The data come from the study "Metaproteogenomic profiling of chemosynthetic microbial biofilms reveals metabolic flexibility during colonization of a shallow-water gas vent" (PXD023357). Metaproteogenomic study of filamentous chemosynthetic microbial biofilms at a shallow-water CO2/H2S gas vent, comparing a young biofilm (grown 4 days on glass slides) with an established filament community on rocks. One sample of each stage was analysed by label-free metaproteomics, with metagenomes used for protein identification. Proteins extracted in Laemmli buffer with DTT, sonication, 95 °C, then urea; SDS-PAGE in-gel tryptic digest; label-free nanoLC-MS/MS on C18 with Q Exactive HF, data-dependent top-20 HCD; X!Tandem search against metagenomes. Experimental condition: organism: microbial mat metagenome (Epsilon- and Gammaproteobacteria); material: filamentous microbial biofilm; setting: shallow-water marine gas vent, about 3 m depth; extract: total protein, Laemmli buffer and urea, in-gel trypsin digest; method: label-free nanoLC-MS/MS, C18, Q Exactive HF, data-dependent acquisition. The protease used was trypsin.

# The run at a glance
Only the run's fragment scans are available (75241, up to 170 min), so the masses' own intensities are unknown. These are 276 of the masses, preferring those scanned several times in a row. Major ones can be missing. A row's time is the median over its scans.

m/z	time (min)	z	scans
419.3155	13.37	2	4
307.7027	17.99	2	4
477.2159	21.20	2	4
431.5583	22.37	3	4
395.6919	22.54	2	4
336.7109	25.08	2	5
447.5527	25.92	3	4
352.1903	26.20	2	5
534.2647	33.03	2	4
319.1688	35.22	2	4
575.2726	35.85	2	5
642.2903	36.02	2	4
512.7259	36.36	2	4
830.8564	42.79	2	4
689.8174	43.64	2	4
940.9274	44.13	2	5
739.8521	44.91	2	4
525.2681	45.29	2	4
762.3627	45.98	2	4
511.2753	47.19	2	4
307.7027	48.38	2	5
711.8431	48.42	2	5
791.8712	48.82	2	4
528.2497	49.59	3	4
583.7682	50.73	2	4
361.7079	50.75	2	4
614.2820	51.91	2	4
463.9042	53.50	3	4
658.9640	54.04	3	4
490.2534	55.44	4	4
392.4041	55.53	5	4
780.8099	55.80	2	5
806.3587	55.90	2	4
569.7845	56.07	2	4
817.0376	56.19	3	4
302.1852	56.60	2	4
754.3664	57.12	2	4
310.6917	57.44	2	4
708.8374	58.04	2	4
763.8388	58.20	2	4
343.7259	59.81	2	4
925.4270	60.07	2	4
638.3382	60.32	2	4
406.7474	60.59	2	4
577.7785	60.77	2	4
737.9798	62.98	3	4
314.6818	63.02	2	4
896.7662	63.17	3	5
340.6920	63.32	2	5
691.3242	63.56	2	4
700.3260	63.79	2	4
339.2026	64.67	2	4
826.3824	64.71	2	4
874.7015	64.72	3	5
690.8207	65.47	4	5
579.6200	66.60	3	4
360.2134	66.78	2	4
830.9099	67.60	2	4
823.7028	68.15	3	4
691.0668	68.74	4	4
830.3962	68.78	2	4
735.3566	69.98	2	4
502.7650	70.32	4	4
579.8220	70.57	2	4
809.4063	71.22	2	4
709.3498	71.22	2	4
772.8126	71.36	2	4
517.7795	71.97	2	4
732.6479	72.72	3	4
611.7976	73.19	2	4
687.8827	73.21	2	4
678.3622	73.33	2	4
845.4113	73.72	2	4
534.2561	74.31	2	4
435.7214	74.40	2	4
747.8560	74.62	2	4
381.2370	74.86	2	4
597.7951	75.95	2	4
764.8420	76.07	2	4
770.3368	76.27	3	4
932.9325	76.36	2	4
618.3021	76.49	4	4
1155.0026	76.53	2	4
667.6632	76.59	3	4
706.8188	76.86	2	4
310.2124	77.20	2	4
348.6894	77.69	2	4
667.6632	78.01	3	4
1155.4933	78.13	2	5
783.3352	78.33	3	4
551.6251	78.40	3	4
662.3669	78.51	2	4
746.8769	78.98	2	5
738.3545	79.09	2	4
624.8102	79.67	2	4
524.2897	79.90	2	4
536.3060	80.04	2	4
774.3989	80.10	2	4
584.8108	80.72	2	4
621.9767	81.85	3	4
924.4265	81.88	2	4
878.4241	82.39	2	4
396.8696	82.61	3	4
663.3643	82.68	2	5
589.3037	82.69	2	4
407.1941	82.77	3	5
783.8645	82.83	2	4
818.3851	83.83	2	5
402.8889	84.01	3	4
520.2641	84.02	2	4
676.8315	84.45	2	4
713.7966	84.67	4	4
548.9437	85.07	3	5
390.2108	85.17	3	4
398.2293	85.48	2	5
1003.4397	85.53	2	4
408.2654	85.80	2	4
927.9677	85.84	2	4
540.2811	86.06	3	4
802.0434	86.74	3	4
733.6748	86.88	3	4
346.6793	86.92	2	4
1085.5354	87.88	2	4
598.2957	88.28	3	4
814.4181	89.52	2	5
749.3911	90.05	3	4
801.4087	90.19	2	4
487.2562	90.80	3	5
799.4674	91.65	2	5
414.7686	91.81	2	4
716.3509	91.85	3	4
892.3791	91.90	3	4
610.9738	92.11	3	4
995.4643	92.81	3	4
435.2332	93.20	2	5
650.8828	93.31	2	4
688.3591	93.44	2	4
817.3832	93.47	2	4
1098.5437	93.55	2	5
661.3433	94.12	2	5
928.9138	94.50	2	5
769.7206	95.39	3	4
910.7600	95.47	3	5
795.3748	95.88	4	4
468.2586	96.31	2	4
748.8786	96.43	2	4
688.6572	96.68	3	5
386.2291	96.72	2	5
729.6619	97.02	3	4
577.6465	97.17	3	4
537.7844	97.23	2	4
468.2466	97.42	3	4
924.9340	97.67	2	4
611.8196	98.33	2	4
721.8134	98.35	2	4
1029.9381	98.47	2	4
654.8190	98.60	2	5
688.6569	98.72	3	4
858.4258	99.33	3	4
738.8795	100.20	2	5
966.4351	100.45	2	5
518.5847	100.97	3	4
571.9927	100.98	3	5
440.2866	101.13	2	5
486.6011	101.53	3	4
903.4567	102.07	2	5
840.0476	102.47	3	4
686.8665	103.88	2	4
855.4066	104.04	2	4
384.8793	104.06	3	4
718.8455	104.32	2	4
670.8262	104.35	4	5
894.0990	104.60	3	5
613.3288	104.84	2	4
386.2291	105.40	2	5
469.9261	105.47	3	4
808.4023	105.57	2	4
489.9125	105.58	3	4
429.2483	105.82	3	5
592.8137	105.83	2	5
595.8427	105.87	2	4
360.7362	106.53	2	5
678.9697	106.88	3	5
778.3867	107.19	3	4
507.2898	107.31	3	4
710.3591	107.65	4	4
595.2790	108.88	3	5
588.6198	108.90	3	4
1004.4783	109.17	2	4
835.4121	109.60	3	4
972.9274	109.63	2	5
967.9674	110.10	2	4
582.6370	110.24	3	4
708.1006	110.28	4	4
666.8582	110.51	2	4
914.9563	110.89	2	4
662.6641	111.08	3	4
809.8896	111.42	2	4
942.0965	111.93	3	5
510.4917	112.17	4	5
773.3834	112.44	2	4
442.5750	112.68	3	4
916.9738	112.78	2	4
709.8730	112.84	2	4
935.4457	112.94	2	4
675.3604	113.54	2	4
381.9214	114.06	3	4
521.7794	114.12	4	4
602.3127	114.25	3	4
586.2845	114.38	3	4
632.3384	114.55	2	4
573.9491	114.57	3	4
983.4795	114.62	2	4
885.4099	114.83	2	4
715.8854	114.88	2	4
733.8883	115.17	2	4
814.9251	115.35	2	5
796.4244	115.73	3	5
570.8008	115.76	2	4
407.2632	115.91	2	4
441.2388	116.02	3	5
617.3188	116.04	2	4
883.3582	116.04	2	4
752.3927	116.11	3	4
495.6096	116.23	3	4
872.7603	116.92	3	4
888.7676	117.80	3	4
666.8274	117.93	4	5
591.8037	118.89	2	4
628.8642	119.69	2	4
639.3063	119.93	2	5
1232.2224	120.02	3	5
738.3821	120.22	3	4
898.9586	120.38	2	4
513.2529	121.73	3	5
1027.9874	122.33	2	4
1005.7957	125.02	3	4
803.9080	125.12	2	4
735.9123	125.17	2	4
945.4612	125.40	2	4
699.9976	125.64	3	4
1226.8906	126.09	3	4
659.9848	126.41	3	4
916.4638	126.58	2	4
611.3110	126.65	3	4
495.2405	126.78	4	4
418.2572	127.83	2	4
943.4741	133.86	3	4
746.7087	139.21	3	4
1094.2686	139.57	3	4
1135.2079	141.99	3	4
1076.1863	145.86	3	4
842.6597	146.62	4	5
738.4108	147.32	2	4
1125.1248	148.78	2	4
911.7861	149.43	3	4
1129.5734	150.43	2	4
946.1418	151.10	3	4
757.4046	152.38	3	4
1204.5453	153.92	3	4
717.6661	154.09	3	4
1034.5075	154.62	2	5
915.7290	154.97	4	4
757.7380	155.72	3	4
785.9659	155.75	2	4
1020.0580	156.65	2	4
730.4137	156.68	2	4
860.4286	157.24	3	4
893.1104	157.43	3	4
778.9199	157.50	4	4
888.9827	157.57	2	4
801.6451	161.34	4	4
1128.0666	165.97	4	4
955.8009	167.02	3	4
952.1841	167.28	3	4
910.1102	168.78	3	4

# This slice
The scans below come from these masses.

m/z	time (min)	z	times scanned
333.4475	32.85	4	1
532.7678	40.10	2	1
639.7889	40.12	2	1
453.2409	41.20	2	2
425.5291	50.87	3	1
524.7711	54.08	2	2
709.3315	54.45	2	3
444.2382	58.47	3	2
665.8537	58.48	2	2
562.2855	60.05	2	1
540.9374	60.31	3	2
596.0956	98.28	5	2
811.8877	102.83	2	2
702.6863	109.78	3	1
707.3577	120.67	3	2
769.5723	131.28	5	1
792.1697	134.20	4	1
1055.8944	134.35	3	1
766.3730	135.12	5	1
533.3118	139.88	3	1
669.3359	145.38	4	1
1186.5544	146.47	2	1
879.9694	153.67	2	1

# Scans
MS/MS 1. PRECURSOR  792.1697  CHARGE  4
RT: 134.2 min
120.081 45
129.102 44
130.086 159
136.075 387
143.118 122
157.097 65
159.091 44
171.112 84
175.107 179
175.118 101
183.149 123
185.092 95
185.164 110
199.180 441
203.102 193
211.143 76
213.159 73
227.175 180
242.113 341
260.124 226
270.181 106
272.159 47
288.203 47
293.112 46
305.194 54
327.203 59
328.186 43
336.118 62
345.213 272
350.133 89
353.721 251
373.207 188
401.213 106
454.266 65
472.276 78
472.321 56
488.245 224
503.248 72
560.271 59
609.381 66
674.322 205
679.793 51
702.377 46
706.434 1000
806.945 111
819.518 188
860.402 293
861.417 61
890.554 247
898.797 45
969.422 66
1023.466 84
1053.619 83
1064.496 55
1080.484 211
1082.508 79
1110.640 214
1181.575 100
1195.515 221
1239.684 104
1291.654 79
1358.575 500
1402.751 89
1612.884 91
Peptide: no confident match

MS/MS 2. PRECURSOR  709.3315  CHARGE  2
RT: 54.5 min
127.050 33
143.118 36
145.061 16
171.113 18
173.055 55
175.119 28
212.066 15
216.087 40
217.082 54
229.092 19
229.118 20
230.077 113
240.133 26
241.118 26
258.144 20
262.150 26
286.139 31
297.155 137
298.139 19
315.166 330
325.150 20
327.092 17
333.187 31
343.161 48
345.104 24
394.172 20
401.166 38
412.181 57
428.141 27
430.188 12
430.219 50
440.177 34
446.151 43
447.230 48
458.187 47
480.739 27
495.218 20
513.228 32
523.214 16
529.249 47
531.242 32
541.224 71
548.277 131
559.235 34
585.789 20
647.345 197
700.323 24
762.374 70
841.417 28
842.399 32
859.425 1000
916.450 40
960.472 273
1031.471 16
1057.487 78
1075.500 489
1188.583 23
Peptide: unknown

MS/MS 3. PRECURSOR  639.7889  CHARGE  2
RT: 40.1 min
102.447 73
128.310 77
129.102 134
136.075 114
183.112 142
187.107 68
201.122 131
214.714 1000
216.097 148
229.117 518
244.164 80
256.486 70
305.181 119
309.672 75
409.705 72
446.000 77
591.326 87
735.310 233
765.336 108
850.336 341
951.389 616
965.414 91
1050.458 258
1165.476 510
Peptide: IDVTN(deam)NTDEEK
Assignment confidence: highly likely
Fragment assignments:
102.447 73 = ?
128.310 77 = ?
129.102 134 = y1-H2O
136.075 114 = ?
183.112 142 = ?
187.107 68 = ?
201.122 131 = a2
214.714 1000 = ?
216.097 148 = internal NT
229.117 518 = b2
244.164 80 = ?
256.486 70 = ?
305.181 119 = ?
309.672 75 = ?
409.705 72 = ?
446.000 77 = ?
591.326 87 = ?
735.310 233 = y6
765.336 108 = ?
850.336 341 = y7
951.389 616 = y8
965.414 91 = ?
1050.458 258 = y9
1165.476 510 = y10

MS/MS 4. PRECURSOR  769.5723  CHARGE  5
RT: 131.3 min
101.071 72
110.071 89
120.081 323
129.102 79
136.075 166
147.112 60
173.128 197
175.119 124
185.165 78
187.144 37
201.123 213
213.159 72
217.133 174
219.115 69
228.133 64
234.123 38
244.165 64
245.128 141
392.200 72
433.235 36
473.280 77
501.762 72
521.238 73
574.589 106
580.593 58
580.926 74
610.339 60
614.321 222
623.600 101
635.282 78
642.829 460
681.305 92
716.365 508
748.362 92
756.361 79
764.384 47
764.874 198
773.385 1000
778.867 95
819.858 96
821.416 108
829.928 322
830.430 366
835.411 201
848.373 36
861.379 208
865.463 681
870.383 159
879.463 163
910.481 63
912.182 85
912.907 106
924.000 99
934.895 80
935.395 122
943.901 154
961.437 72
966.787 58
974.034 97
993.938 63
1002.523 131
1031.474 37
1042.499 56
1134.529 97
Peptide: LSPFFENLNFERDDNTM(ox)VINFGPQHPSAHGQLR
Assignment confidence: highly likely
Fragment assignments:
101.071 72 = immonium Q
110.071 89 = immonium H
120.081 323 = immonium F
129.102 79 = ?
136.075 166 = ?
147.112 60 = ?
173.128 197 = a2
175.119 124 = y1
185.165 78 = internal VI-CO
187.144 37 = ?
201.123 213 = b2
213.159 72 = internal VI
217.133 174 = internal PF-CO
219.115 69 = ?
228.133 64 = internal NL
234.123 38 = ?
244.165 64 = ?
245.128 141 = internal PF
392.200 72 = ?
433.235 36 = y8^2+
473.280 77 = y4
501.762 72 = y9^2+
521.238 73 = internal PFFE
574.589 106 = ?
580.593 58 = ?
580.926 74 = ?
610.339 60 = y5
614.321 222 = y11^2+
623.600 101 = ?
635.282 78 = internal PFFEN
642.829 460 = y12^2+
681.305 92 = ?
716.365 508 = y13^2+
748.362 92 = internal PFFENL
756.361 79 = ?
764.384 47 = y14-H2O^2+
764.874 198 = y14-NH3^2+
773.385 1000 = y14^2+
778.867 95 = ?
819.858 96 = ?
821.416 108 = y15-NH3^2+
829.928 322 = y15^2+
830.430 366 = y15^2+ iso1
835.411 201 = ?
848.373 36 = ?
861.379 208 = ?
865.463 681 = y8
870.383 159 = ?
879.463 163 = y16^2+
910.481 63 = ?
912.182 85 = ?
912.907 106 = ?
924.000 99 = ?
934.895 80 = ?
935.395 122 = ?
943.901 154 = ?
961.437 72 = b16-H2O^2+
966.787 58 = ?
974.034 97 = ?
993.938 63 = ?
1002.523 131 = y9
1031.474 37 = ?
1042.499 56 = ?
1134.529 97 = ?

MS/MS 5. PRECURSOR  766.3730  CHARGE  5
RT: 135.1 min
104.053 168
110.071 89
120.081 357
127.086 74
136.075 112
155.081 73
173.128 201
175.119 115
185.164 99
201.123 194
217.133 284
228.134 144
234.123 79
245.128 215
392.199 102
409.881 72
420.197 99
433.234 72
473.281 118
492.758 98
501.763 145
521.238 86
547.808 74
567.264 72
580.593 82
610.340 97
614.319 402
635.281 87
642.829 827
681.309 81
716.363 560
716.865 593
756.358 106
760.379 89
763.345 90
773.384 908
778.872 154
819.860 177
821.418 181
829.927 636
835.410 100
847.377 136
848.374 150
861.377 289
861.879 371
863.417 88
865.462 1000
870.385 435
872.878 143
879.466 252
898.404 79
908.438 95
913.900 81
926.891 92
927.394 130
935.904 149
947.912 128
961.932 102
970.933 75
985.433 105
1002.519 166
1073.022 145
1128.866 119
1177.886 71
Relative to scan 4, this peptide measures about 16.00 Da lighter. Recurring here: that scan's y9, y9^2+, y11^2+, y12^2+, y13^2+, y14^2+, y15^2+ and y16^2+.
Peptide: LSPFFENLNFERDDNTMVINFGPQHPSAHGQLR
Assignment confidence: highly likely
Fragment assignments:
104.053 168 = immonium M
110.071 89 = immonium H
120.081 357 = immonium F
127.086 74 = internal GP-CO
136.075 112 = ?
155.081 73 = internal GP
173.128 201 = a2
175.119 115 = y1
185.164 99 = ?
201.123 194 = b2
217.133 284 = internal PF-CO
228.134 144 = internal NL
234.123 79 = ?
245.128 215 = internal PF
392.199 102 = ?
409.881 72 = y11^3+
420.197 99 = internal GPQH
433.234 72 = y8^2+
473.281 118 = y4
492.758 98 = y9-H2O^2+
501.763 145 = y9^2+
521.238 86 = internal PFFE
547.808 74 = ?
567.264 72 = ?
580.593 82 = ?
610.340 97 = y5
614.319 402 = y11^2+
635.281 87 = internal PFFEN
642.829 827 = y12^2+
681.309 81 = ?
716.363 560 = y13^2+
716.865 593 = y13^2+ iso1
756.358 106 = ?
760.379 89 = ?
763.345 90 = ?
773.384 908 = y14^2+
778.872 154 = ?
819.860 177 = ?
821.418 181 = y15-NH3^2+
829.927 636 = y15^2+
835.410 100 = ?
847.377 136 = ?
848.374 150 = ?
861.377 289 = ?
861.879 371 = ?
863.417 88 = ?
865.462 1000 = y8
870.385 435 = ?
872.878 143 = ?
879.466 252 = y16^2+
898.404 79 = ?
908.438 95 = ?
913.900 81 = ?
926.891 92 = ?
927.394 130 = ?
935.904 149 = ?
947.912 128 = ?
961.932 102 = b16-NH3^2+
970.933 75 = ?
985.433 105 = ?
1002.519 166 = y9
1073.022 145 = ?
1128.866 119 = ?
1177.886 71 = ?

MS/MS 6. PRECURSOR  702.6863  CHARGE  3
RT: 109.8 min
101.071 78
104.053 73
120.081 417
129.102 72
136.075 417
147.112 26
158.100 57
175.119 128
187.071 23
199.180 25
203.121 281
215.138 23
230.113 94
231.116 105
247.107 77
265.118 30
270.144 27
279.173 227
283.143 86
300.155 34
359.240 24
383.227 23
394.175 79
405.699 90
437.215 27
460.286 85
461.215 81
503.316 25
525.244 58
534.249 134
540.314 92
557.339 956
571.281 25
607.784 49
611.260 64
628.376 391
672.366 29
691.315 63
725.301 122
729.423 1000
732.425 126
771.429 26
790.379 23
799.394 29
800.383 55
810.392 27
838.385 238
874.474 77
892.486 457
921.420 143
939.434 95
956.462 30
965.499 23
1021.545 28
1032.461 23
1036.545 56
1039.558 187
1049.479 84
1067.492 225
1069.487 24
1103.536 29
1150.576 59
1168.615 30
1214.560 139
Peptide: MVQDHNITQFYTAPTAIR
Assignment confidence: almost certain
Fragment assignments:
101.071 78 = immonium Q
104.053 73 = immonium M
120.081 417 = immonium F
129.102 72 = ?
136.075 417 = immonium Y
147.112 26 = ?
158.100 57 = ?
175.119 128 = y1
187.071 23 = ?
199.180 25 = ?
203.121 281 = a2
215.138 23 = internal IT
230.113 94 = internal TQ
231.116 105 = b2
247.107 77 = internal YT-H2O
265.118 30 = internal YT
270.144 27 = internal TAP
279.173 227 = y5^2+
283.143 86 = ?
300.155 34 = ?
359.240 24 = y3
383.227 23 = internal PTAI
394.175 79 = ?
405.699 90 = ?
437.215 27 = ?
460.286 85 = y4
461.215 81 = b8-H2O^2+
503.316 25 = ?
525.244 58 = b9-H2O^2+
534.249 134 = b9^2+
540.314 92 = y5-NH3
557.339 956 = y5
571.281 25 = ?
607.784 49 = b10^2+
611.260 64 = b5
628.376 391 = y6
672.366 29 = ?
691.315 63 = ?
725.301 122 = b6
729.423 1000 = y7
732.425 126 = ?
771.429 26 = ?
790.379 23 = ?
799.394 29 = ?
800.383 55 = ?
810.392 27 = a7
838.385 238 = b7
874.474 77 = y8-H2O
892.486 457 = y8
921.420 143 = b8-H2O
939.434 95 = b8
956.462 30 = ?
965.499 23 = ?
1021.545 28 = y9-H2O
1032.461 23 = ?
1036.545 56 = ?
1039.558 187 = y9
1049.479 84 = b9-H2O
1067.492 225 = b9
1069.487 24 = ?
1103.536 29 = ?
1150.576 59 = y10-NH3
1168.615 30 = ?
1214.560 139 = b10

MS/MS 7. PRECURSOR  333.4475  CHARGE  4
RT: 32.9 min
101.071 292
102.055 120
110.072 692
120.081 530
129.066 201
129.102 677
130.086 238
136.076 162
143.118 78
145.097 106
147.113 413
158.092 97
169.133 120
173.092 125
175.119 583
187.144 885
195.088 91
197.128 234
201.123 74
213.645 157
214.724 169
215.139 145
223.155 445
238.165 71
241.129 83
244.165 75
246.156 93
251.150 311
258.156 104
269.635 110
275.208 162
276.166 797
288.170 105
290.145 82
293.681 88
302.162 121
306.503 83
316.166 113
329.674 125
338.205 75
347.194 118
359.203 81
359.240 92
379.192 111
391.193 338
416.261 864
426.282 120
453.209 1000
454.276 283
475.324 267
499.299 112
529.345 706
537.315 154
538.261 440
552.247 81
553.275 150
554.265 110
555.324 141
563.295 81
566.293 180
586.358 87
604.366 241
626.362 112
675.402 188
Peptide: unassigned

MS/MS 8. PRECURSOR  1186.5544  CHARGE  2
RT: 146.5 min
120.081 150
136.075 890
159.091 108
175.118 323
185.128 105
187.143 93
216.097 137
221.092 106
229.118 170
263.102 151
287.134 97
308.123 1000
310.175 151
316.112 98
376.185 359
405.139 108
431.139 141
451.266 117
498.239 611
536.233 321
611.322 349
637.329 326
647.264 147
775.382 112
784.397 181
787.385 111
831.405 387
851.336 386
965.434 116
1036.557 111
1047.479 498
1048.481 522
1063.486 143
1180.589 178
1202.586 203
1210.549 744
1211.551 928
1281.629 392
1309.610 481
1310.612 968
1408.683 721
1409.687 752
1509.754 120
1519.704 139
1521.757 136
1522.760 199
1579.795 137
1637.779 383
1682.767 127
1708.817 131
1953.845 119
Peptide: SGYLDEADIVVYSEGYLGMYK
Assignment confidence: almost certain
Fragment assignments:
120.081 150 = ?
136.075 890 = immonium Y
159.091 108 = ?
175.118 323 = ?
185.128 105 = ?
187.143 93 = ?
216.097 137 = ?
221.092 106 = internal GY
229.118 170 = internal LD
263.102 151 = ?
287.134 97 = ?
308.123 1000 = b3
310.175 151 = y2
316.112 98 = internal DEA
376.185 359 = ?
405.139 108 = ?
431.139 141 = internal DEAD
451.266 117 = ?
498.239 611 = y4
536.233 321 = b5
611.322 349 = y5
637.329 326 = ?
647.264 147 = b6-H2O
775.382 112 = ?
784.397 181 = ?
787.385 111 = ?
831.405 387 = y7
851.336 386 = b8
965.434 116 = ?
1036.557 111 = ?
1047.479 498 = y9
1048.481 522 = y9 iso1
1063.486 143 = b10
1180.589 178 = ?
1202.586 203 = ?
1210.549 744 = y10
1211.551 928 = y10 iso1
1281.629 392 = ?
1309.610 481 = y11
1310.612 968 = ?
1408.683 721 = y12
1409.687 752 = y12 iso1
1509.754 120 = ?
1519.704 139 = ?
1521.757 136 = y13
1522.760 199 = y13 iso1
1579.795 137 = ?
1637.779 383 = ?
1682.767 127 = ?
1708.817 131 = ?
1953.845 119 = ?

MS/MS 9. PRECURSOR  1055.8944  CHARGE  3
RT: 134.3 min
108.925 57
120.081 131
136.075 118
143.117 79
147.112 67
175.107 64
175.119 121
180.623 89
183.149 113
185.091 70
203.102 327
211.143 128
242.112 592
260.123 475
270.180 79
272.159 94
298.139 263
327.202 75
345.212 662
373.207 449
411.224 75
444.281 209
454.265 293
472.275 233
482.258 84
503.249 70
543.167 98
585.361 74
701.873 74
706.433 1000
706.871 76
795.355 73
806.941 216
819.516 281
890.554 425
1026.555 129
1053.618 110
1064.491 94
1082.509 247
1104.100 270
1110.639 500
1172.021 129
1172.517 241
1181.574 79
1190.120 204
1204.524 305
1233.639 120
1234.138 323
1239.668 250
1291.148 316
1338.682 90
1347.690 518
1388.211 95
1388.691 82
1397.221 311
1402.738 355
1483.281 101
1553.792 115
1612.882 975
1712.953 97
Peptide: unknown

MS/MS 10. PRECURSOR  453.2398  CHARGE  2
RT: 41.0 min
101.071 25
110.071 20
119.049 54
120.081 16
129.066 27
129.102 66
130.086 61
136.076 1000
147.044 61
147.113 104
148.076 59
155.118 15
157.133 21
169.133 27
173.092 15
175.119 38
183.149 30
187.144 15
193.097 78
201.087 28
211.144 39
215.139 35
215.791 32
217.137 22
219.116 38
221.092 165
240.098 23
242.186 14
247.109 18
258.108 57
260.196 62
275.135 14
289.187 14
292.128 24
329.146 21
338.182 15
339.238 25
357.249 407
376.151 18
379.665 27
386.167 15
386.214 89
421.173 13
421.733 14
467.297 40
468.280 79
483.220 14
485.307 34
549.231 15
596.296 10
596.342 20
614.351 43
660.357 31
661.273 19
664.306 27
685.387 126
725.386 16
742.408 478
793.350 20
Peptide: YGAEQPLK
Assignment confidence: almost certain
Fragment assignments:
101.071 25 = immonium Q
110.071 20 = ?
119.049 54 = ?
120.081 16 = ?
129.066 27 = internal GA
129.102 66 = y1-H2O
130.086 61 = y1-NH3
136.076 1000 = immonium Y
147.044 61 = ?
147.113 104 = y1
148.076 59 = ?
155.118 15 = ?
157.133 21 = ?
169.133 27 = ?
173.092 15 = internal AE-CO
175.119 38 = ?
183.149 30 = internal PL-CO
187.144 15 = ?
193.097 78 = a2
201.087 28 = internal AE
211.144 39 = internal PL
215.139 35 = ?
215.791 32 = ?
217.137 22 = ?
219.116 38 = ?
221.092 165 = b2
240.098 23 = internal EQ-H2O
242.186 14 = y2-H2O
247.109 18 = ?
258.108 57 = internal EQ
260.196 62 = y2
275.135 14 = ?
289.187 14 = ?
292.128 24 = b3
329.146 21 = internal AEQ
338.182 15 = ?
339.238 25 = y3-H2O
357.249 407 = y3
376.151 18 = ?
379.665 27 = ?
386.167 15 = internal GAEQ
386.214 89 = ?
421.173 13 = b4
421.733 14 = ?
467.297 40 = y4-H2O
468.280 79 = y4-NH3
483.220 14 = ?
485.307 34 = y4
549.231 15 = b5
596.296 10 = ?
596.342 20 = y5-H2O
614.351 43 = y5
660.357 31 = ?
661.273 19 = ?
664.306 27 = ?
685.387 126 = y6
725.386 16 = y7-NH3
742.408 478 = y7
793.350 20 = ?

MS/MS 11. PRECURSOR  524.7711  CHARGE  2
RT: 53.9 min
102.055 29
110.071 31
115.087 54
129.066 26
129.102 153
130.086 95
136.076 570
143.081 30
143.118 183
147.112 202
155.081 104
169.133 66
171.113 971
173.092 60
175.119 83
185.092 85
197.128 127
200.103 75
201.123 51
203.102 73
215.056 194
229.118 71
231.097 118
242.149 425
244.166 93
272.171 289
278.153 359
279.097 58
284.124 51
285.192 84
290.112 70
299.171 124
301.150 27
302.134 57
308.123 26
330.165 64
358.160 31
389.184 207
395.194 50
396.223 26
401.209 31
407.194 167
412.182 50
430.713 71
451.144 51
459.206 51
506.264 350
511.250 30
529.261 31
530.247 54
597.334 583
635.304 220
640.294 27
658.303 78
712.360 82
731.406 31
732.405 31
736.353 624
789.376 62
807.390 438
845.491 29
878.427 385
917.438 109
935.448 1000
Peptide: LGAATEVEMK
Assignment confidence: almost certain
Fragment assignments:
102.055 29 = immonium E
110.071 31 = ?
115.087 54 = internal AA-CO
129.066 26 = internal GA
129.102 153 = y1-H2O
130.086 95 = y1-NH3
136.076 570 = ?
143.081 30 = internal AA
143.118 183 = a2
147.112 202 = y1
155.081 104 = internal AT-H2O
169.133 66 = ?
171.113 971 = b2
173.092 60 = internal AT
175.119 83 = ?
185.092 85 = ?
197.128 127 = ?
200.103 75 = internal GAA
201.123 51 = internal EV-CO
203.102 73 = internal TE-CO
215.056 194 = ?
229.118 71 = internal EV
231.097 118 = internal TE
242.149 425 = b3
244.166 93 = ?
272.171 289 = ?
278.153 359 = y2
279.097 58 = ?
284.124 51 = internal ATE-H2O
285.192 84 = ?
290.112 70 = ?
299.171 124 = ?
301.150 27 = internal GAAT
302.134 57 = internal ATE
308.123 26 = ?
330.165 64 = internal TEV
358.160 31 = internal EVE
389.184 207 = y3-H2O
395.194 50 = y7-H2O^2+
396.223 26 = b5-H2O
401.209 31 = ?
407.194 167 = y3
412.182 50 = ?
430.713 71 = y8-H2O^2+
451.144 51 = ?
459.206 51 = internal TEVE
506.264 350 = y4
511.250 30 = ?
529.261 31 = ?
530.247 54 = ?
597.334 583 = ?
635.304 220 = y5
640.294 27 = ?
658.303 78 = ?
712.360 82 = ?
731.406 31 = ?
732.405 31 = ?
736.353 624 = y6
789.376 62 = y7-H2O
807.390 438 = y7
845.491 29 = ?
878.427 385 = y8
917.438 109 = y9-H2O
935.448 1000 = y9

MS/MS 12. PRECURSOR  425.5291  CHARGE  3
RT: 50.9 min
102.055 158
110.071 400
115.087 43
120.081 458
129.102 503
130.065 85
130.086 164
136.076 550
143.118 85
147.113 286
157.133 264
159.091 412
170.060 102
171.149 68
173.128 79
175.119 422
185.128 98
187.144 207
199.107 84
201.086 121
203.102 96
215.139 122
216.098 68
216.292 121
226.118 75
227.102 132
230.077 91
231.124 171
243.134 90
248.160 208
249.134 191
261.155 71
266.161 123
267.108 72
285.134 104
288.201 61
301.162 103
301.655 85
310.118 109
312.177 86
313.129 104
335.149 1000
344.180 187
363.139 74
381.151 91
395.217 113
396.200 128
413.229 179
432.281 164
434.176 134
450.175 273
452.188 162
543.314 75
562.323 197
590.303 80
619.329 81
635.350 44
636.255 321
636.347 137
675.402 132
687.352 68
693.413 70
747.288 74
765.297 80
Peptide: KHFPEWDC(cam)R
Assignment confidence: almost certain
Fragment assignments:
102.055 158 = immonium E
110.071 400 = immonium H
115.087 43 = ?
120.081 458 = immonium F
129.102 503 = ?
130.065 85 = ?
130.086 164 = ?
136.076 550 = ?
143.118 85 = ?
147.113 286 = ?
157.133 264 = ?
159.091 412 = immonium W
170.060 102 = ?
171.149 68 = ?
173.128 79 = ?
175.119 422 = y1
185.128 98 = ?
187.144 207 = ?
199.107 84 = ?
201.086 121 = ?
203.102 96 = ?
215.139 122 = ?
216.098 68 = ?
216.292 121 = ?
226.118 75 = ?
227.102 132 = ?
230.077 91 = ?
231.124 171 = ?
243.134 90 = ?
248.160 208 = ?
249.134 191 = b2-NH3
261.155 71 = ?
266.161 123 = b2
267.108 72 = ?
285.134 104 = ?
288.201 61 = ?
301.162 103 = ?
301.655 85 = ?
310.118 109 = y4-NH3^2+
312.177 86 = ?
313.129 104 = ?
335.149 1000 = y2
344.180 187 = ?
363.139 74 = ?
381.151 91 = ?
395.217 113 = b3-H2O
396.200 128 = b3-NH3
413.229 179 = b3
432.281 164 = ?
434.176 134 = ?
450.175 273 = y3
452.188 162 = ?
543.314 75 = ?
562.323 197 = ?
590.303 80 = ?
619.329 81 = ?
635.350 44 = ?
636.255 321 = y4
636.347 137 = ?
675.402 132 = ?
687.352 68 = ?
693.413 70 = ?
747.288 74 = y5-H2O
765.297 80 = y5

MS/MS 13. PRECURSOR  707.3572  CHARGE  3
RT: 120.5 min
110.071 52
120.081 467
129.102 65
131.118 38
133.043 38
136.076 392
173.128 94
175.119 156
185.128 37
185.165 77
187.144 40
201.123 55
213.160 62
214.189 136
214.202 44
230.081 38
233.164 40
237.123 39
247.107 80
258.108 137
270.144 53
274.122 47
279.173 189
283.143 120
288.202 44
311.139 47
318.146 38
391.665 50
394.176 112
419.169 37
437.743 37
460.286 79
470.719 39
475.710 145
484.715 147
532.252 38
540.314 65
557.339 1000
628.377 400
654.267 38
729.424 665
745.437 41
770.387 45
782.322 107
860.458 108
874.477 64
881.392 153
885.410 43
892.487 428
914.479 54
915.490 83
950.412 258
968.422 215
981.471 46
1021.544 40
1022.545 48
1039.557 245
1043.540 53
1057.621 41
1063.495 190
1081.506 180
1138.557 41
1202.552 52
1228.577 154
Peptide: none found

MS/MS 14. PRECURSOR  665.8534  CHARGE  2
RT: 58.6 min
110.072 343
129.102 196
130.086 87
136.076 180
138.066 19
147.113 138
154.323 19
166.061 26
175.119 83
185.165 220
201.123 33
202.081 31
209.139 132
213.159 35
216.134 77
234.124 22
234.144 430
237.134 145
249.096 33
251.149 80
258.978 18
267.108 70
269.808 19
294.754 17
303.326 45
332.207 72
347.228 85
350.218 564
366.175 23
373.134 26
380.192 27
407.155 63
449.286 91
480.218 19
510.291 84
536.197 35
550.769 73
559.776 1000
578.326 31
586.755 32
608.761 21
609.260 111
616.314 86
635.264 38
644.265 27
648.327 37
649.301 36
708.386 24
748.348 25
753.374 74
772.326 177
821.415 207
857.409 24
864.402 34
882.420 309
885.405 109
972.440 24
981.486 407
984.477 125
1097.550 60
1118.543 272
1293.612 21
Peptide: VIHVENEYISK
Assignment confidence: almost certain
Fragment assignments:
110.072 343 = immonium H
129.102 196 = y1-H2O
130.086 87 = y1-NH3
136.076 180 = immonium Y
138.066 19 = ?
147.113 138 = y1
154.323 19 = ?
166.061 26 = ?
175.119 83 = ?
185.165 220 = a2
201.123 33 = internal IS
202.081 31 = ?
209.139 132 = internal HV-CO
213.159 35 = b2
216.134 77 = y2-H2O
234.124 22 = ?
234.144 430 = y2
237.134 145 = internal HV
249.096 33 = ?
251.149 80 = internal IH
258.978 18 = ?
267.108 70 = ?
269.808 19 = ?
294.754 17 = ?
303.326 45 = ?
332.207 72 = b3-H2O
347.228 85 = y3
350.218 564 = b3
366.175 23 = internal HVE
373.134 26 = internal ENE
380.192 27 = ?
407.155 63 = internal NEY
449.286 91 = b4
480.218 19 = internal HVEN
510.291 84 = y4
536.197 35 = internal ENEY
550.769 73 = y9-H2O^2+
559.776 1000 = y9^2+
578.326 31 = b5
586.755 32 = ?
608.761 21 = ?
609.260 111 = ?
616.314 86 = y10^2+
635.264 38 = ?
644.265 27 = ?
648.327 37 = ?
649.301 36 = ?
708.386 24 = ?
748.348 25 = ?
753.374 74 = y6
772.326 177 = ?
821.415 207 = b7
857.409 24 = ?
864.402 34 = y7-H2O
882.420 309 = y7
885.405 109 = ?
972.440 24 = ?
981.486 407 = y8
984.477 125 = b8
1097.550 60 = b9
1118.543 272 = y9
1293.612 21 = ?

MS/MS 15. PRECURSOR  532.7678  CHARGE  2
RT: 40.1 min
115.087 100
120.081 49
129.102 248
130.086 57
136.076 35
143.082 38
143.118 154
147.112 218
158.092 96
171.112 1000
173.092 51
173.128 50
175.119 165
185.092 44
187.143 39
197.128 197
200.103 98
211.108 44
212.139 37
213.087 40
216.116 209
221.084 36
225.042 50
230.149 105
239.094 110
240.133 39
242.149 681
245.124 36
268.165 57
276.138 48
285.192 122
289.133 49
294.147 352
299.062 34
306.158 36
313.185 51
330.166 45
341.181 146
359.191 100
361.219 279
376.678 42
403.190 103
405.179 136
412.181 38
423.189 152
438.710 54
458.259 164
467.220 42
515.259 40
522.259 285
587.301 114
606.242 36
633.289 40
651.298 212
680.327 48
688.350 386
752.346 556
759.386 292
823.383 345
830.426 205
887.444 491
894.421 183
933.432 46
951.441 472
Relative to scan 11, this peptide measures about 15.99 Da heavier. The peaks in common include scan 11's b2, b3 and y1. Shifted by that mass: that scan's y2 to 294.147, y3 to 423.189, y4 to 522.259, y5 to 651.298, y6 to 752.346.
Peptide: LGAATEVEM(ox)K
Assignment confidence: almost certain
Fragment assignments:
115.087 100 = internal AA-CO
120.081 49 = ?
129.102 248 = y1-H2O
130.086 57 = y1-NH3
136.076 35 = ?
143.082 38 = internal AA
143.118 154 = a2
147.112 218 = y1
158.092 96 = ?
171.112 1000 = b2
173.092 51 = internal AT
173.128 50 = ?
175.119 165 = ?
185.092 44 = ?
187.143 39 = ?
197.128 197 = ?
200.103 98 = internal GAA
211.108 44 = ?
212.139 37 = ?
213.087 40 = ?
216.116 209 = ?
221.084 36 = ?
225.042 50 = ?
230.149 105 = y2-CH4SO
239.094 110 = ?
240.133 39 = ?
242.149 681 = b3
245.124 36 = ?
268.165 57 = ?
276.138 48 = y2-H2O
285.192 122 = a4
289.133 49 = ?
294.147 352 = y2
299.062 34 = ?
306.158 36 = ?
313.185 51 = b4
330.166 45 = internal TEV
341.181 146 = ?
359.191 100 = y3-CH4SO
361.219 279 = ?
376.678 42 = y6^2+
403.190 103 = y7-H2O^2+
405.179 136 = y3-H2O
412.181 38 = ?
423.189 152 = y3
438.710 54 = y8-H2O^2+
458.259 164 = y4-CH4SO
467.220 42 = y9-H2O^2+
515.259 40 = ?
522.259 285 = y4
587.301 114 = y5-CH4SO
606.242 36 = ?
633.289 40 = y5-H2O
651.298 212 = y5
680.327 48 = ?
688.350 386 = y6-CH4SO
752.346 556 = y6
759.386 292 = y7-CH4SO
823.383 345 = y7
830.426 205 = y8-CH4SO
887.444 491 = y9-CH4SO
894.421 183 = y8
933.432 46 = y9-H2O
951.441 472 = y9

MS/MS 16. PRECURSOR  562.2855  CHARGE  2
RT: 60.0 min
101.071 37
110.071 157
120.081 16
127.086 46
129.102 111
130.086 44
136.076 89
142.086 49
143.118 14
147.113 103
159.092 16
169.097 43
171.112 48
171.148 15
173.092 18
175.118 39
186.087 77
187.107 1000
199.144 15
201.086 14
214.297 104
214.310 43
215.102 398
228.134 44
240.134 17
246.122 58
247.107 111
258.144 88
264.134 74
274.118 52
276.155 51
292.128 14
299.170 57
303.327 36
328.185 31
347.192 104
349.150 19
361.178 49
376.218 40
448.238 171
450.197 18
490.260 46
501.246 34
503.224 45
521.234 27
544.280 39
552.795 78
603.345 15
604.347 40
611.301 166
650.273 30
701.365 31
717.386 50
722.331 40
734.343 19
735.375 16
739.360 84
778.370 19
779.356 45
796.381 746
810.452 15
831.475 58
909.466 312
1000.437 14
Peptide: DVIGQYTAEK
Assignment confidence: almost certain
Fragment assignments:
101.071 37 = immonium Q
110.071 157 = ?
120.081 16 = ?
127.086 46 = ?
129.102 111 = y1-H2O
130.086 44 = y1-NH3
136.076 89 = immonium Y
142.086 49 = ?
143.118 14 = internal IG-CO
147.113 103 = y1
159.092 16 = ?
169.097 43 = ?
171.112 48 = internal IG
171.148 15 = ?
173.092 18 = internal TA
175.118 39 = ?
186.087 77 = internal GQ
187.107 1000 = a2
199.144 15 = ?
201.086 14 = internal AE
214.297 104 = ?
214.310 43 = ?
215.102 398 = b2
228.134 44 = ?
240.134 17 = ?
246.122 58 = ?
247.107 111 = ?
258.144 88 = y2-H2O
264.134 74 = internal QY-CO
274.118 52 = ?
276.155 51 = y2
292.128 14 = internal QY
299.170 57 = internal IGQ
303.327 36 = ?
328.185 31 = b3
347.192 104 = y3
349.150 19 = internal GQY
361.178 49 = y6-H2O^2+
376.218 40 = ?
448.238 171 = y4
450.197 18 = internal GQYT
490.260 46 = ?
501.246 34 = ?
503.224 45 = ?
521.234 27 = ?
544.280 39 = ?
552.795 78 = ?
603.345 15 = ?
604.347 40 = ?
611.301 166 = y5
650.273 30 = ?
701.365 31 = ?
717.386 50 = ?
722.331 40 = y6-NH3
734.343 19 = ?
735.375 16 = ?
739.360 84 = y6
778.370 19 = y7-H2O
779.356 45 = y7-NH3
796.381 746 = y7
810.452 15 = ?
831.475 58 = ?
909.466 312 = y8
1000.437 14 = ?

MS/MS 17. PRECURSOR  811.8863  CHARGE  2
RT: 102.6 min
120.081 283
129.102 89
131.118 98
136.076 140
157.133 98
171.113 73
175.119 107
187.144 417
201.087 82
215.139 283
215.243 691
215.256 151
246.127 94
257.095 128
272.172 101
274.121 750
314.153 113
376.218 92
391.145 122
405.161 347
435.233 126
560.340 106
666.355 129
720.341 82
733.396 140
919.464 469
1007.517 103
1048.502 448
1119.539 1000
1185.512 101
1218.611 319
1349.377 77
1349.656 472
Peptide: LC(cam)MVAEGEANIYPR
Assignment confidence: almost certain
Fragment assignments:
120.081 283 = ?
129.102 89 = ?
131.118 98 = ?
136.076 140 = immonium Y
157.133 98 = ?
171.113 73 = internal VA
175.119 107 = y1
187.144 417 = ?
201.087 82 = internal AE
215.139 283 = ?
215.243 691 = ?
215.256 151 = ?
246.127 94 = a2
257.095 128 = ?
272.172 101 = y2
274.121 750 = b2
314.153 113 = ?
376.218 92 = ?
391.145 122 = internal C(cam)MV
405.161 347 = b3
435.233 126 = y3
560.340 106 = ?
666.355 129 = ?
720.341 82 = ?
733.396 140 = y6
919.464 469 = y8
1007.517 103 = ?
1048.502 448 = y9
1119.539 1000 = y10
1185.512 101 = ?
1218.611 319 = y11
1349.377 77 = ?
1349.656 472 = y12

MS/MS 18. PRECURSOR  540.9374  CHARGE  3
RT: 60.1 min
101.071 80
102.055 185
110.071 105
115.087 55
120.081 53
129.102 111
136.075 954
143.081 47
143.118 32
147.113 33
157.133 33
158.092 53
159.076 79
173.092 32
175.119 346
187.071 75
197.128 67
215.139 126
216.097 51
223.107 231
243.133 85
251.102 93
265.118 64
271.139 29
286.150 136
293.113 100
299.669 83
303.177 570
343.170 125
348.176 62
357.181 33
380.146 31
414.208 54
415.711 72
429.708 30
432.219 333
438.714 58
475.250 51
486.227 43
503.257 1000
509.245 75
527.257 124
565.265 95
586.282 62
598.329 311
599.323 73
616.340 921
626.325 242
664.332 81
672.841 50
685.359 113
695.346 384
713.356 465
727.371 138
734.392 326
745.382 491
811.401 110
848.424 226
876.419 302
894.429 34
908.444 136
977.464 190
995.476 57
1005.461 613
Peptide: GERPSVSYELAEQR
Assignment confidence: almost certain
Fragment assignments:
101.071 80 = immonium Q
102.055 185 = immonium E
110.071 105 = ?
115.087 55 = ?
120.081 53 = ?
129.102 111 = ?
136.075 954 = immonium Y
143.081 47 = ?
143.118 32 = ?
147.113 33 = ?
157.133 33 = ?
158.092 53 = y1-NH3
159.076 79 = a2
173.092 32 = ?
175.119 346 = y1
187.071 75 = b2
197.128 67 = ?
215.139 126 = internal EL-CO
216.097 51 = ?
223.107 231 = internal SY-CO
243.133 85 = internal EL
251.102 93 = internal SY
265.118 64 = internal YE-CO
271.139 29 = ?
286.150 136 = y2-NH3
293.113 100 = internal YE
299.669 83 = y5-H2O^2+
303.177 570 = y2
343.170 125 = b3
348.176 62 = b7-H2O^2+
357.181 33 = b7^2+
380.146 31 = internal SYE
414.208 54 = y3-H2O
415.711 72 = ?
429.708 30 = b8-H2O^2+
432.219 333 = y3
438.714 58 = b8^2+
475.250 51 = ?
486.227 43 = y4-NH3
503.257 1000 = y4
509.245 75 = b5-H2O
527.257 124 = b5
565.265 95 = ?
586.282 62 = ?
598.329 311 = y5-H2O
599.323 73 = ?
616.340 921 = y5
626.325 242 = b6
664.332 81 = ?
672.841 50 = ?
685.359 113 = a7
695.346 384 = b7-H2O
713.356 465 = b7
727.371 138 = y6-H2O
734.392 326 = ?
745.382 491 = y6
811.401 110 = ?
848.424 226 = a8
876.419 302 = b8
894.429 34 = ?
908.444 136 = y7
977.464 190 = y8-H2O
995.476 57 = y8
1005.461 613 = b9

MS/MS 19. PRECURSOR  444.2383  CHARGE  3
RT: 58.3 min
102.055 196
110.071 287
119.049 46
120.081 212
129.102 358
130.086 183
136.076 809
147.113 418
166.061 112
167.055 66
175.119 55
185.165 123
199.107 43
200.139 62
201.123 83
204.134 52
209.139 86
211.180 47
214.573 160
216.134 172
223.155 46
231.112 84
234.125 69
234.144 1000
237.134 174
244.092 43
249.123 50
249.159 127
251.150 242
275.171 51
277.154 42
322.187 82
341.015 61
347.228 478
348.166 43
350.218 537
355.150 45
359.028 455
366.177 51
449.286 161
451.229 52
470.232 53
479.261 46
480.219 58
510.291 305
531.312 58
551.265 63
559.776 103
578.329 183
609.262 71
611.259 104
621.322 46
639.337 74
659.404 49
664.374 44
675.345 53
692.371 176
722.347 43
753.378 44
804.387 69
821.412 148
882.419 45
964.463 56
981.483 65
Same neutral mass as scan 14, at another charge and at about the same time. Recurring here: scan 14's y1, y2, y3, y4, y6, y7, y8 and y9^2+.
Peptide: VIHVENEYISK
Assignment confidence: almost certain
Fragment assignments:
102.055 196 = immonium E
110.071 287 = immonium H
119.049 46 = ?
120.081 212 = ?
129.102 358 = y1-H2O
130.086 183 = y1-NH3
136.076 809 = immonium Y
147.113 418 = y1
166.061 112 = ?
167.055 66 = ?
175.119 55 = ?
185.165 123 = a2
199.107 43 = ?
200.139 62 = ?
201.123 83 = internal IS
204.134 52 = ?
209.139 86 = internal HV-CO
211.180 47 = ?
214.573 160 = ?
216.134 172 = y2-H2O
223.155 46 = internal IH-CO
231.112 84 = ?
234.125 69 = ?
234.144 1000 = y2
237.134 174 = internal HV
244.092 43 = internal EN
249.123 50 = ?
249.159 127 = internal YI-CO
251.150 242 = internal IH
275.171 51 = ?
277.154 42 = internal YI
322.187 82 = ?
341.015 61 = ?
347.228 478 = y3
348.166 43 = internal HVE-H2O
350.218 537 = b3
355.150 45 = ?
359.028 455 = ?
366.177 51 = internal HVE
449.286 161 = b4
451.229 52 = ?
470.232 53 = ?
479.261 46 = internal IHVE
480.219 58 = internal HVEN
510.291 305 = y4
531.312 58 = ?
551.265 63 = y9-NH3^2+
559.776 103 = y9^2+
578.329 183 = b5
609.262 71 = ?
611.259 104 = ?
621.322 46 = y5-H2O
639.337 74 = y5
659.404 49 = ?
664.374 44 = a6
675.345 53 = b6-NH3
692.371 176 = b6
722.347 43 = ?
753.378 44 = y6
804.387 69 = b7-NH3
821.412 148 = b7
882.419 45 = y7
964.463 56 = y8-NH3
981.483 65 = y8

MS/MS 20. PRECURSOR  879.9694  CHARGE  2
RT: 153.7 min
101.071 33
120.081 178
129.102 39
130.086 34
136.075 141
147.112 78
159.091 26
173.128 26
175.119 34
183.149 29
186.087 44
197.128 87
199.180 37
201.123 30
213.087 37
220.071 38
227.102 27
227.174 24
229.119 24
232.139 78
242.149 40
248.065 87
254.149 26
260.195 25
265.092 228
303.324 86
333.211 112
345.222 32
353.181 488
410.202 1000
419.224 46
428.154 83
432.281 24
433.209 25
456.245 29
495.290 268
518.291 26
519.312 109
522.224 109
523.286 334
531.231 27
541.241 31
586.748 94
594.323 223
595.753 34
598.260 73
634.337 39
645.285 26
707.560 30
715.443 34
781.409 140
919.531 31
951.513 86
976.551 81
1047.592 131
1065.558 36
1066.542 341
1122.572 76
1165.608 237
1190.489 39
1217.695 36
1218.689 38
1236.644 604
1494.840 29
Peptide: (pyro)-QLQGIAVDAVFDSVSVK
Assignment confidence: almost certain
Fragment assignments:
101.071 33 = immonium Q
120.081 178 = immonium F
129.102 39 = y1-H2O
130.086 34 = y1-NH3
136.075 141 = ?
147.112 78 = y1
159.091 26 = ?
173.128 26 = ?
175.119 34 = ?
183.149 29 = ?
186.087 44 = internal QG
197.128 87 = a2
199.180 37 = ?
201.123 30 = ?
213.087 37 = ?
220.071 38 = ?
227.102 27 = ?
227.174 24 = ?
229.119 24 = ?
232.139 78 = ?
242.149 40 = internal LQ
248.065 87 = ?
254.149 26 = ?
260.195 25 = ?
265.092 228 = ?
303.324 86 = ?
333.211 112 = y3
345.222 32 = ?
353.181 488 = b3
410.202 1000 = b4
419.224 46 = ?
428.154 83 = ?
432.281 24 = y4
433.209 25 = internal DAVF
456.245 29 = ?
495.290 268 = a5
518.291 26 = ?
519.312 109 = y5
522.224 109 = ?
523.286 334 = b5
531.231 27 = ?
541.241 31 = ?
586.748 94 = ?
594.323 223 = b6
595.753 34 = ?
598.260 73 = ?
634.337 39 = y6
645.285 26 = ?
707.560 30 = ?
715.443 34 = ?
781.409 140 = y7
919.531 31 = ?
951.513 86 = y9
976.551 81 = ?
1047.592 131 = ?
1065.558 36 = ?
1066.542 341 = y10
1122.572 76 = ?
1165.608 237 = y11
1190.489 39 = ?
1217.695 36 = ?
1218.689 38 = ?
1236.644 604 = y12
1494.840 29 = ?

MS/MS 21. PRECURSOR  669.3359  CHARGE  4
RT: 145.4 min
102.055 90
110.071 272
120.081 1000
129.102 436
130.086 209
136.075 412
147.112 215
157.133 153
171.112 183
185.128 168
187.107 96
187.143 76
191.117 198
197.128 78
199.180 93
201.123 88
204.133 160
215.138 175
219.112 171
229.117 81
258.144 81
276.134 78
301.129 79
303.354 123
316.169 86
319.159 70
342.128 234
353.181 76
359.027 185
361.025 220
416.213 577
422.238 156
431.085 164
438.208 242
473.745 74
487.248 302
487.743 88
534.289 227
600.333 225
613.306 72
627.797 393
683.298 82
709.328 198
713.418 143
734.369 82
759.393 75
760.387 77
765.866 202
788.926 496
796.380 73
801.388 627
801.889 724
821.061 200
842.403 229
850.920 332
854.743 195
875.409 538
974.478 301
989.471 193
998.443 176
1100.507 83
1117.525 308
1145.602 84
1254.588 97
Peptide: YKELPEDVVALYHQFYEQFQK
Assignment confidence: almost certain
Fragment assignments:
102.055 90 = immonium E
110.071 272 = immonium H
120.081 1000 = immonium F
129.102 436 = y1-H2O
130.086 209 = y1-NH3
136.075 412 = immonium Y
147.112 215 = y1
157.133 153 = internal AL-CO
171.112 183 = internal VA
185.128 168 = internal AL
187.107 96 = ?
187.143 76 = ?
191.117 198 = ?
197.128 78 = ?
199.180 93 = ?
201.123 88 = ?
204.133 160 = ?
215.138 175 = ?
219.112 171 = ?
229.117 81 = ?
258.144 81 = y2-NH3
276.134 78 = internal QF
301.129 79 = internal YH
303.354 123 = ?
316.169 86 = ?
319.159 70 = ?
342.128 234 = internal PED
353.181 76 = ?
359.027 185 = ?
361.025 220 = ?
416.213 577 = ?
422.238 156 = y3
431.085 164 = ?
438.208 242 = b7^2+
473.745 74 = ?
487.248 302 = ?
487.743 88 = b8^2+
534.289 227 = b4
600.333 225 = ?
613.306 72 = ?
627.797 393 = y9^2+
683.298 82 = ?
709.328 198 = y10^2+
713.418 143 = ?
734.369 82 = ?
759.393 75 = ?
760.387 77 = b6
765.866 202 = y11^2+
788.926 496 = ?
796.380 73 = ?
801.388 627 = y12^2+
801.889 724 = y12^2+ iso1
821.061 200 = ?
842.403 229 = y6
850.920 332 = y13^2+
854.743 195 = ?
875.409 538 = b7
974.478 301 = b8
989.471 193 = y7
998.443 176 = ?
1100.507 83 = y8-NH3
1117.525 308 = y8
1145.602 84 = ?
1254.588 97 = y9

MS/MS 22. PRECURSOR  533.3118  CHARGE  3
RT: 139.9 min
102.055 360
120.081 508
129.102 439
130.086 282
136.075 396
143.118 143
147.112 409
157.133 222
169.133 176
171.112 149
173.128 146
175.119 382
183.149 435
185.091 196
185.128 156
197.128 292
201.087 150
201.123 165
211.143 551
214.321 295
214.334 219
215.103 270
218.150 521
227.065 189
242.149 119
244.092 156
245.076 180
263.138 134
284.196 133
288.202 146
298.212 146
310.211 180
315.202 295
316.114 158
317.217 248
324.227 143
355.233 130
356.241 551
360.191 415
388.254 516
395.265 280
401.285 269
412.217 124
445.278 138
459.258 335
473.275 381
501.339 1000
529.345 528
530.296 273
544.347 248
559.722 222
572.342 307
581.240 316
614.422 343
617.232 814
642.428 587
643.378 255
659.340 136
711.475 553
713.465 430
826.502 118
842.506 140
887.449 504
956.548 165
Peptide: LPVYVAEDPLLAVAK
Assignment confidence: almost certain
Fragment assignments:
102.055 360 = immonium E
120.081 508 = ?
129.102 439 = y1-H2O
130.086 282 = y1-NH3
136.075 396 = immonium Y
143.118 143 = internal VA-CO
147.112 409 = y1
157.133 222 = internal LA-CO
169.133 176 = internal PV-CO
171.112 149 = internal VA
173.128 146 = ?
175.119 382 = ?
183.149 435 = a2
185.091 196 = ?
185.128 156 = internal LA
197.128 292 = internal PV
201.087 150 = internal AE
201.123 165 = y2-NH3
211.143 551 = b2
214.321 295 = ?
214.334 219 = ?
215.103 270 = ?
218.150 521 = y2
227.065 189 = internal ED-H2O
242.149 119 = internal AVA
244.092 156 = ?
245.076 180 = internal ED
263.138 134 = internal VY
284.196 133 = internal LAV
288.202 146 = ?
298.212 146 = internal LLA
310.211 180 = b3
315.202 295 = ?
316.114 158 = internal AED
317.217 248 = y3
324.227 143 = internal PLL
355.233 130 = internal LAVA
356.241 551 = y7^2+
360.191 415 = internal PVY
388.254 516 = y4
395.265 280 = internal PLLA
401.285 269 = ?
412.217 124 = ?
445.278 138 = a4
459.258 335 = internal PVYV
473.275 381 = b4
501.339 1000 = y5
529.345 528 = ?
530.296 273 = internal PVYVA
544.347 248 = a5
559.722 222 = ?
572.342 307 = b5
581.240 316 = ?
614.422 343 = y6
617.232 814 = ?
642.428 587 = ?
643.378 255 = b6
659.340 136 = internal PVYVAE
711.475 553 = y7
713.465 430 = ?
826.502 118 = y8
842.506 140 = ?
887.449 504 = b8
956.548 165 = ?

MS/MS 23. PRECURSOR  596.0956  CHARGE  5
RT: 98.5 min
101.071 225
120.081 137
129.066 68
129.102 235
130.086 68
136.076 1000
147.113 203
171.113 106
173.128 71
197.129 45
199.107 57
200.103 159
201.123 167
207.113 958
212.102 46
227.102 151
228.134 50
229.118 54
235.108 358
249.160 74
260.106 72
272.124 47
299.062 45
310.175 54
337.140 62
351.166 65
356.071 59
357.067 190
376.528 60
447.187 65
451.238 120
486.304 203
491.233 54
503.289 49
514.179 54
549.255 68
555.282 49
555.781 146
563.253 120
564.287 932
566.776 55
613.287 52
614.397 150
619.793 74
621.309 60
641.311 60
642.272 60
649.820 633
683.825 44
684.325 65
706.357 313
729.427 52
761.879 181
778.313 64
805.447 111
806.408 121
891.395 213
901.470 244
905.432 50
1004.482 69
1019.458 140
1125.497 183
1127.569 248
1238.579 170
Peptide: no peptide assigned

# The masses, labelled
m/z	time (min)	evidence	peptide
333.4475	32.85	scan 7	not assigned
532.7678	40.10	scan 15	LGAATEVEM(ox)K
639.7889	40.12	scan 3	IDVTN(deam)NTDEEK
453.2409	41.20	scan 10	YGAEQPLK
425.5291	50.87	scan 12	KHFPEWDC(cam)R
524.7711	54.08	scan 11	LGAATEVEMK
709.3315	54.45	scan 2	not assigned
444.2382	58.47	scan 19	VIHVENEYISK
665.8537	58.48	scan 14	VIHVENEYISK
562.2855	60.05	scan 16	DVIGQYTAEK
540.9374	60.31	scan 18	GERPSVSYELAEQR
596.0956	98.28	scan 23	not assigned
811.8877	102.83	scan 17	LC(cam)MVAEGEANIYPR
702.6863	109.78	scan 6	MVQDHNITQFYTAPTAIR
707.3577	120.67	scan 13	not assigned
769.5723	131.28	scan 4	LSPFFENLNFERDDNTM(ox)VINFGPQHPSAHGQLR
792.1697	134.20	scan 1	not assigned
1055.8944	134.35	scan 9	not assigned
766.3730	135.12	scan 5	LSPFFENLNFERDDNTMVINFGPQHPSAHGQLR
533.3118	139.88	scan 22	LPVYVAEDPLLAVAK
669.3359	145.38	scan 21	YKELPEDVVALYHQFYEQFQK
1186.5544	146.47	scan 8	SGYLDEADIVVYSEGYLGMYK
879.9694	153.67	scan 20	(pyro)-QLQGIAVDAVFDSVSVK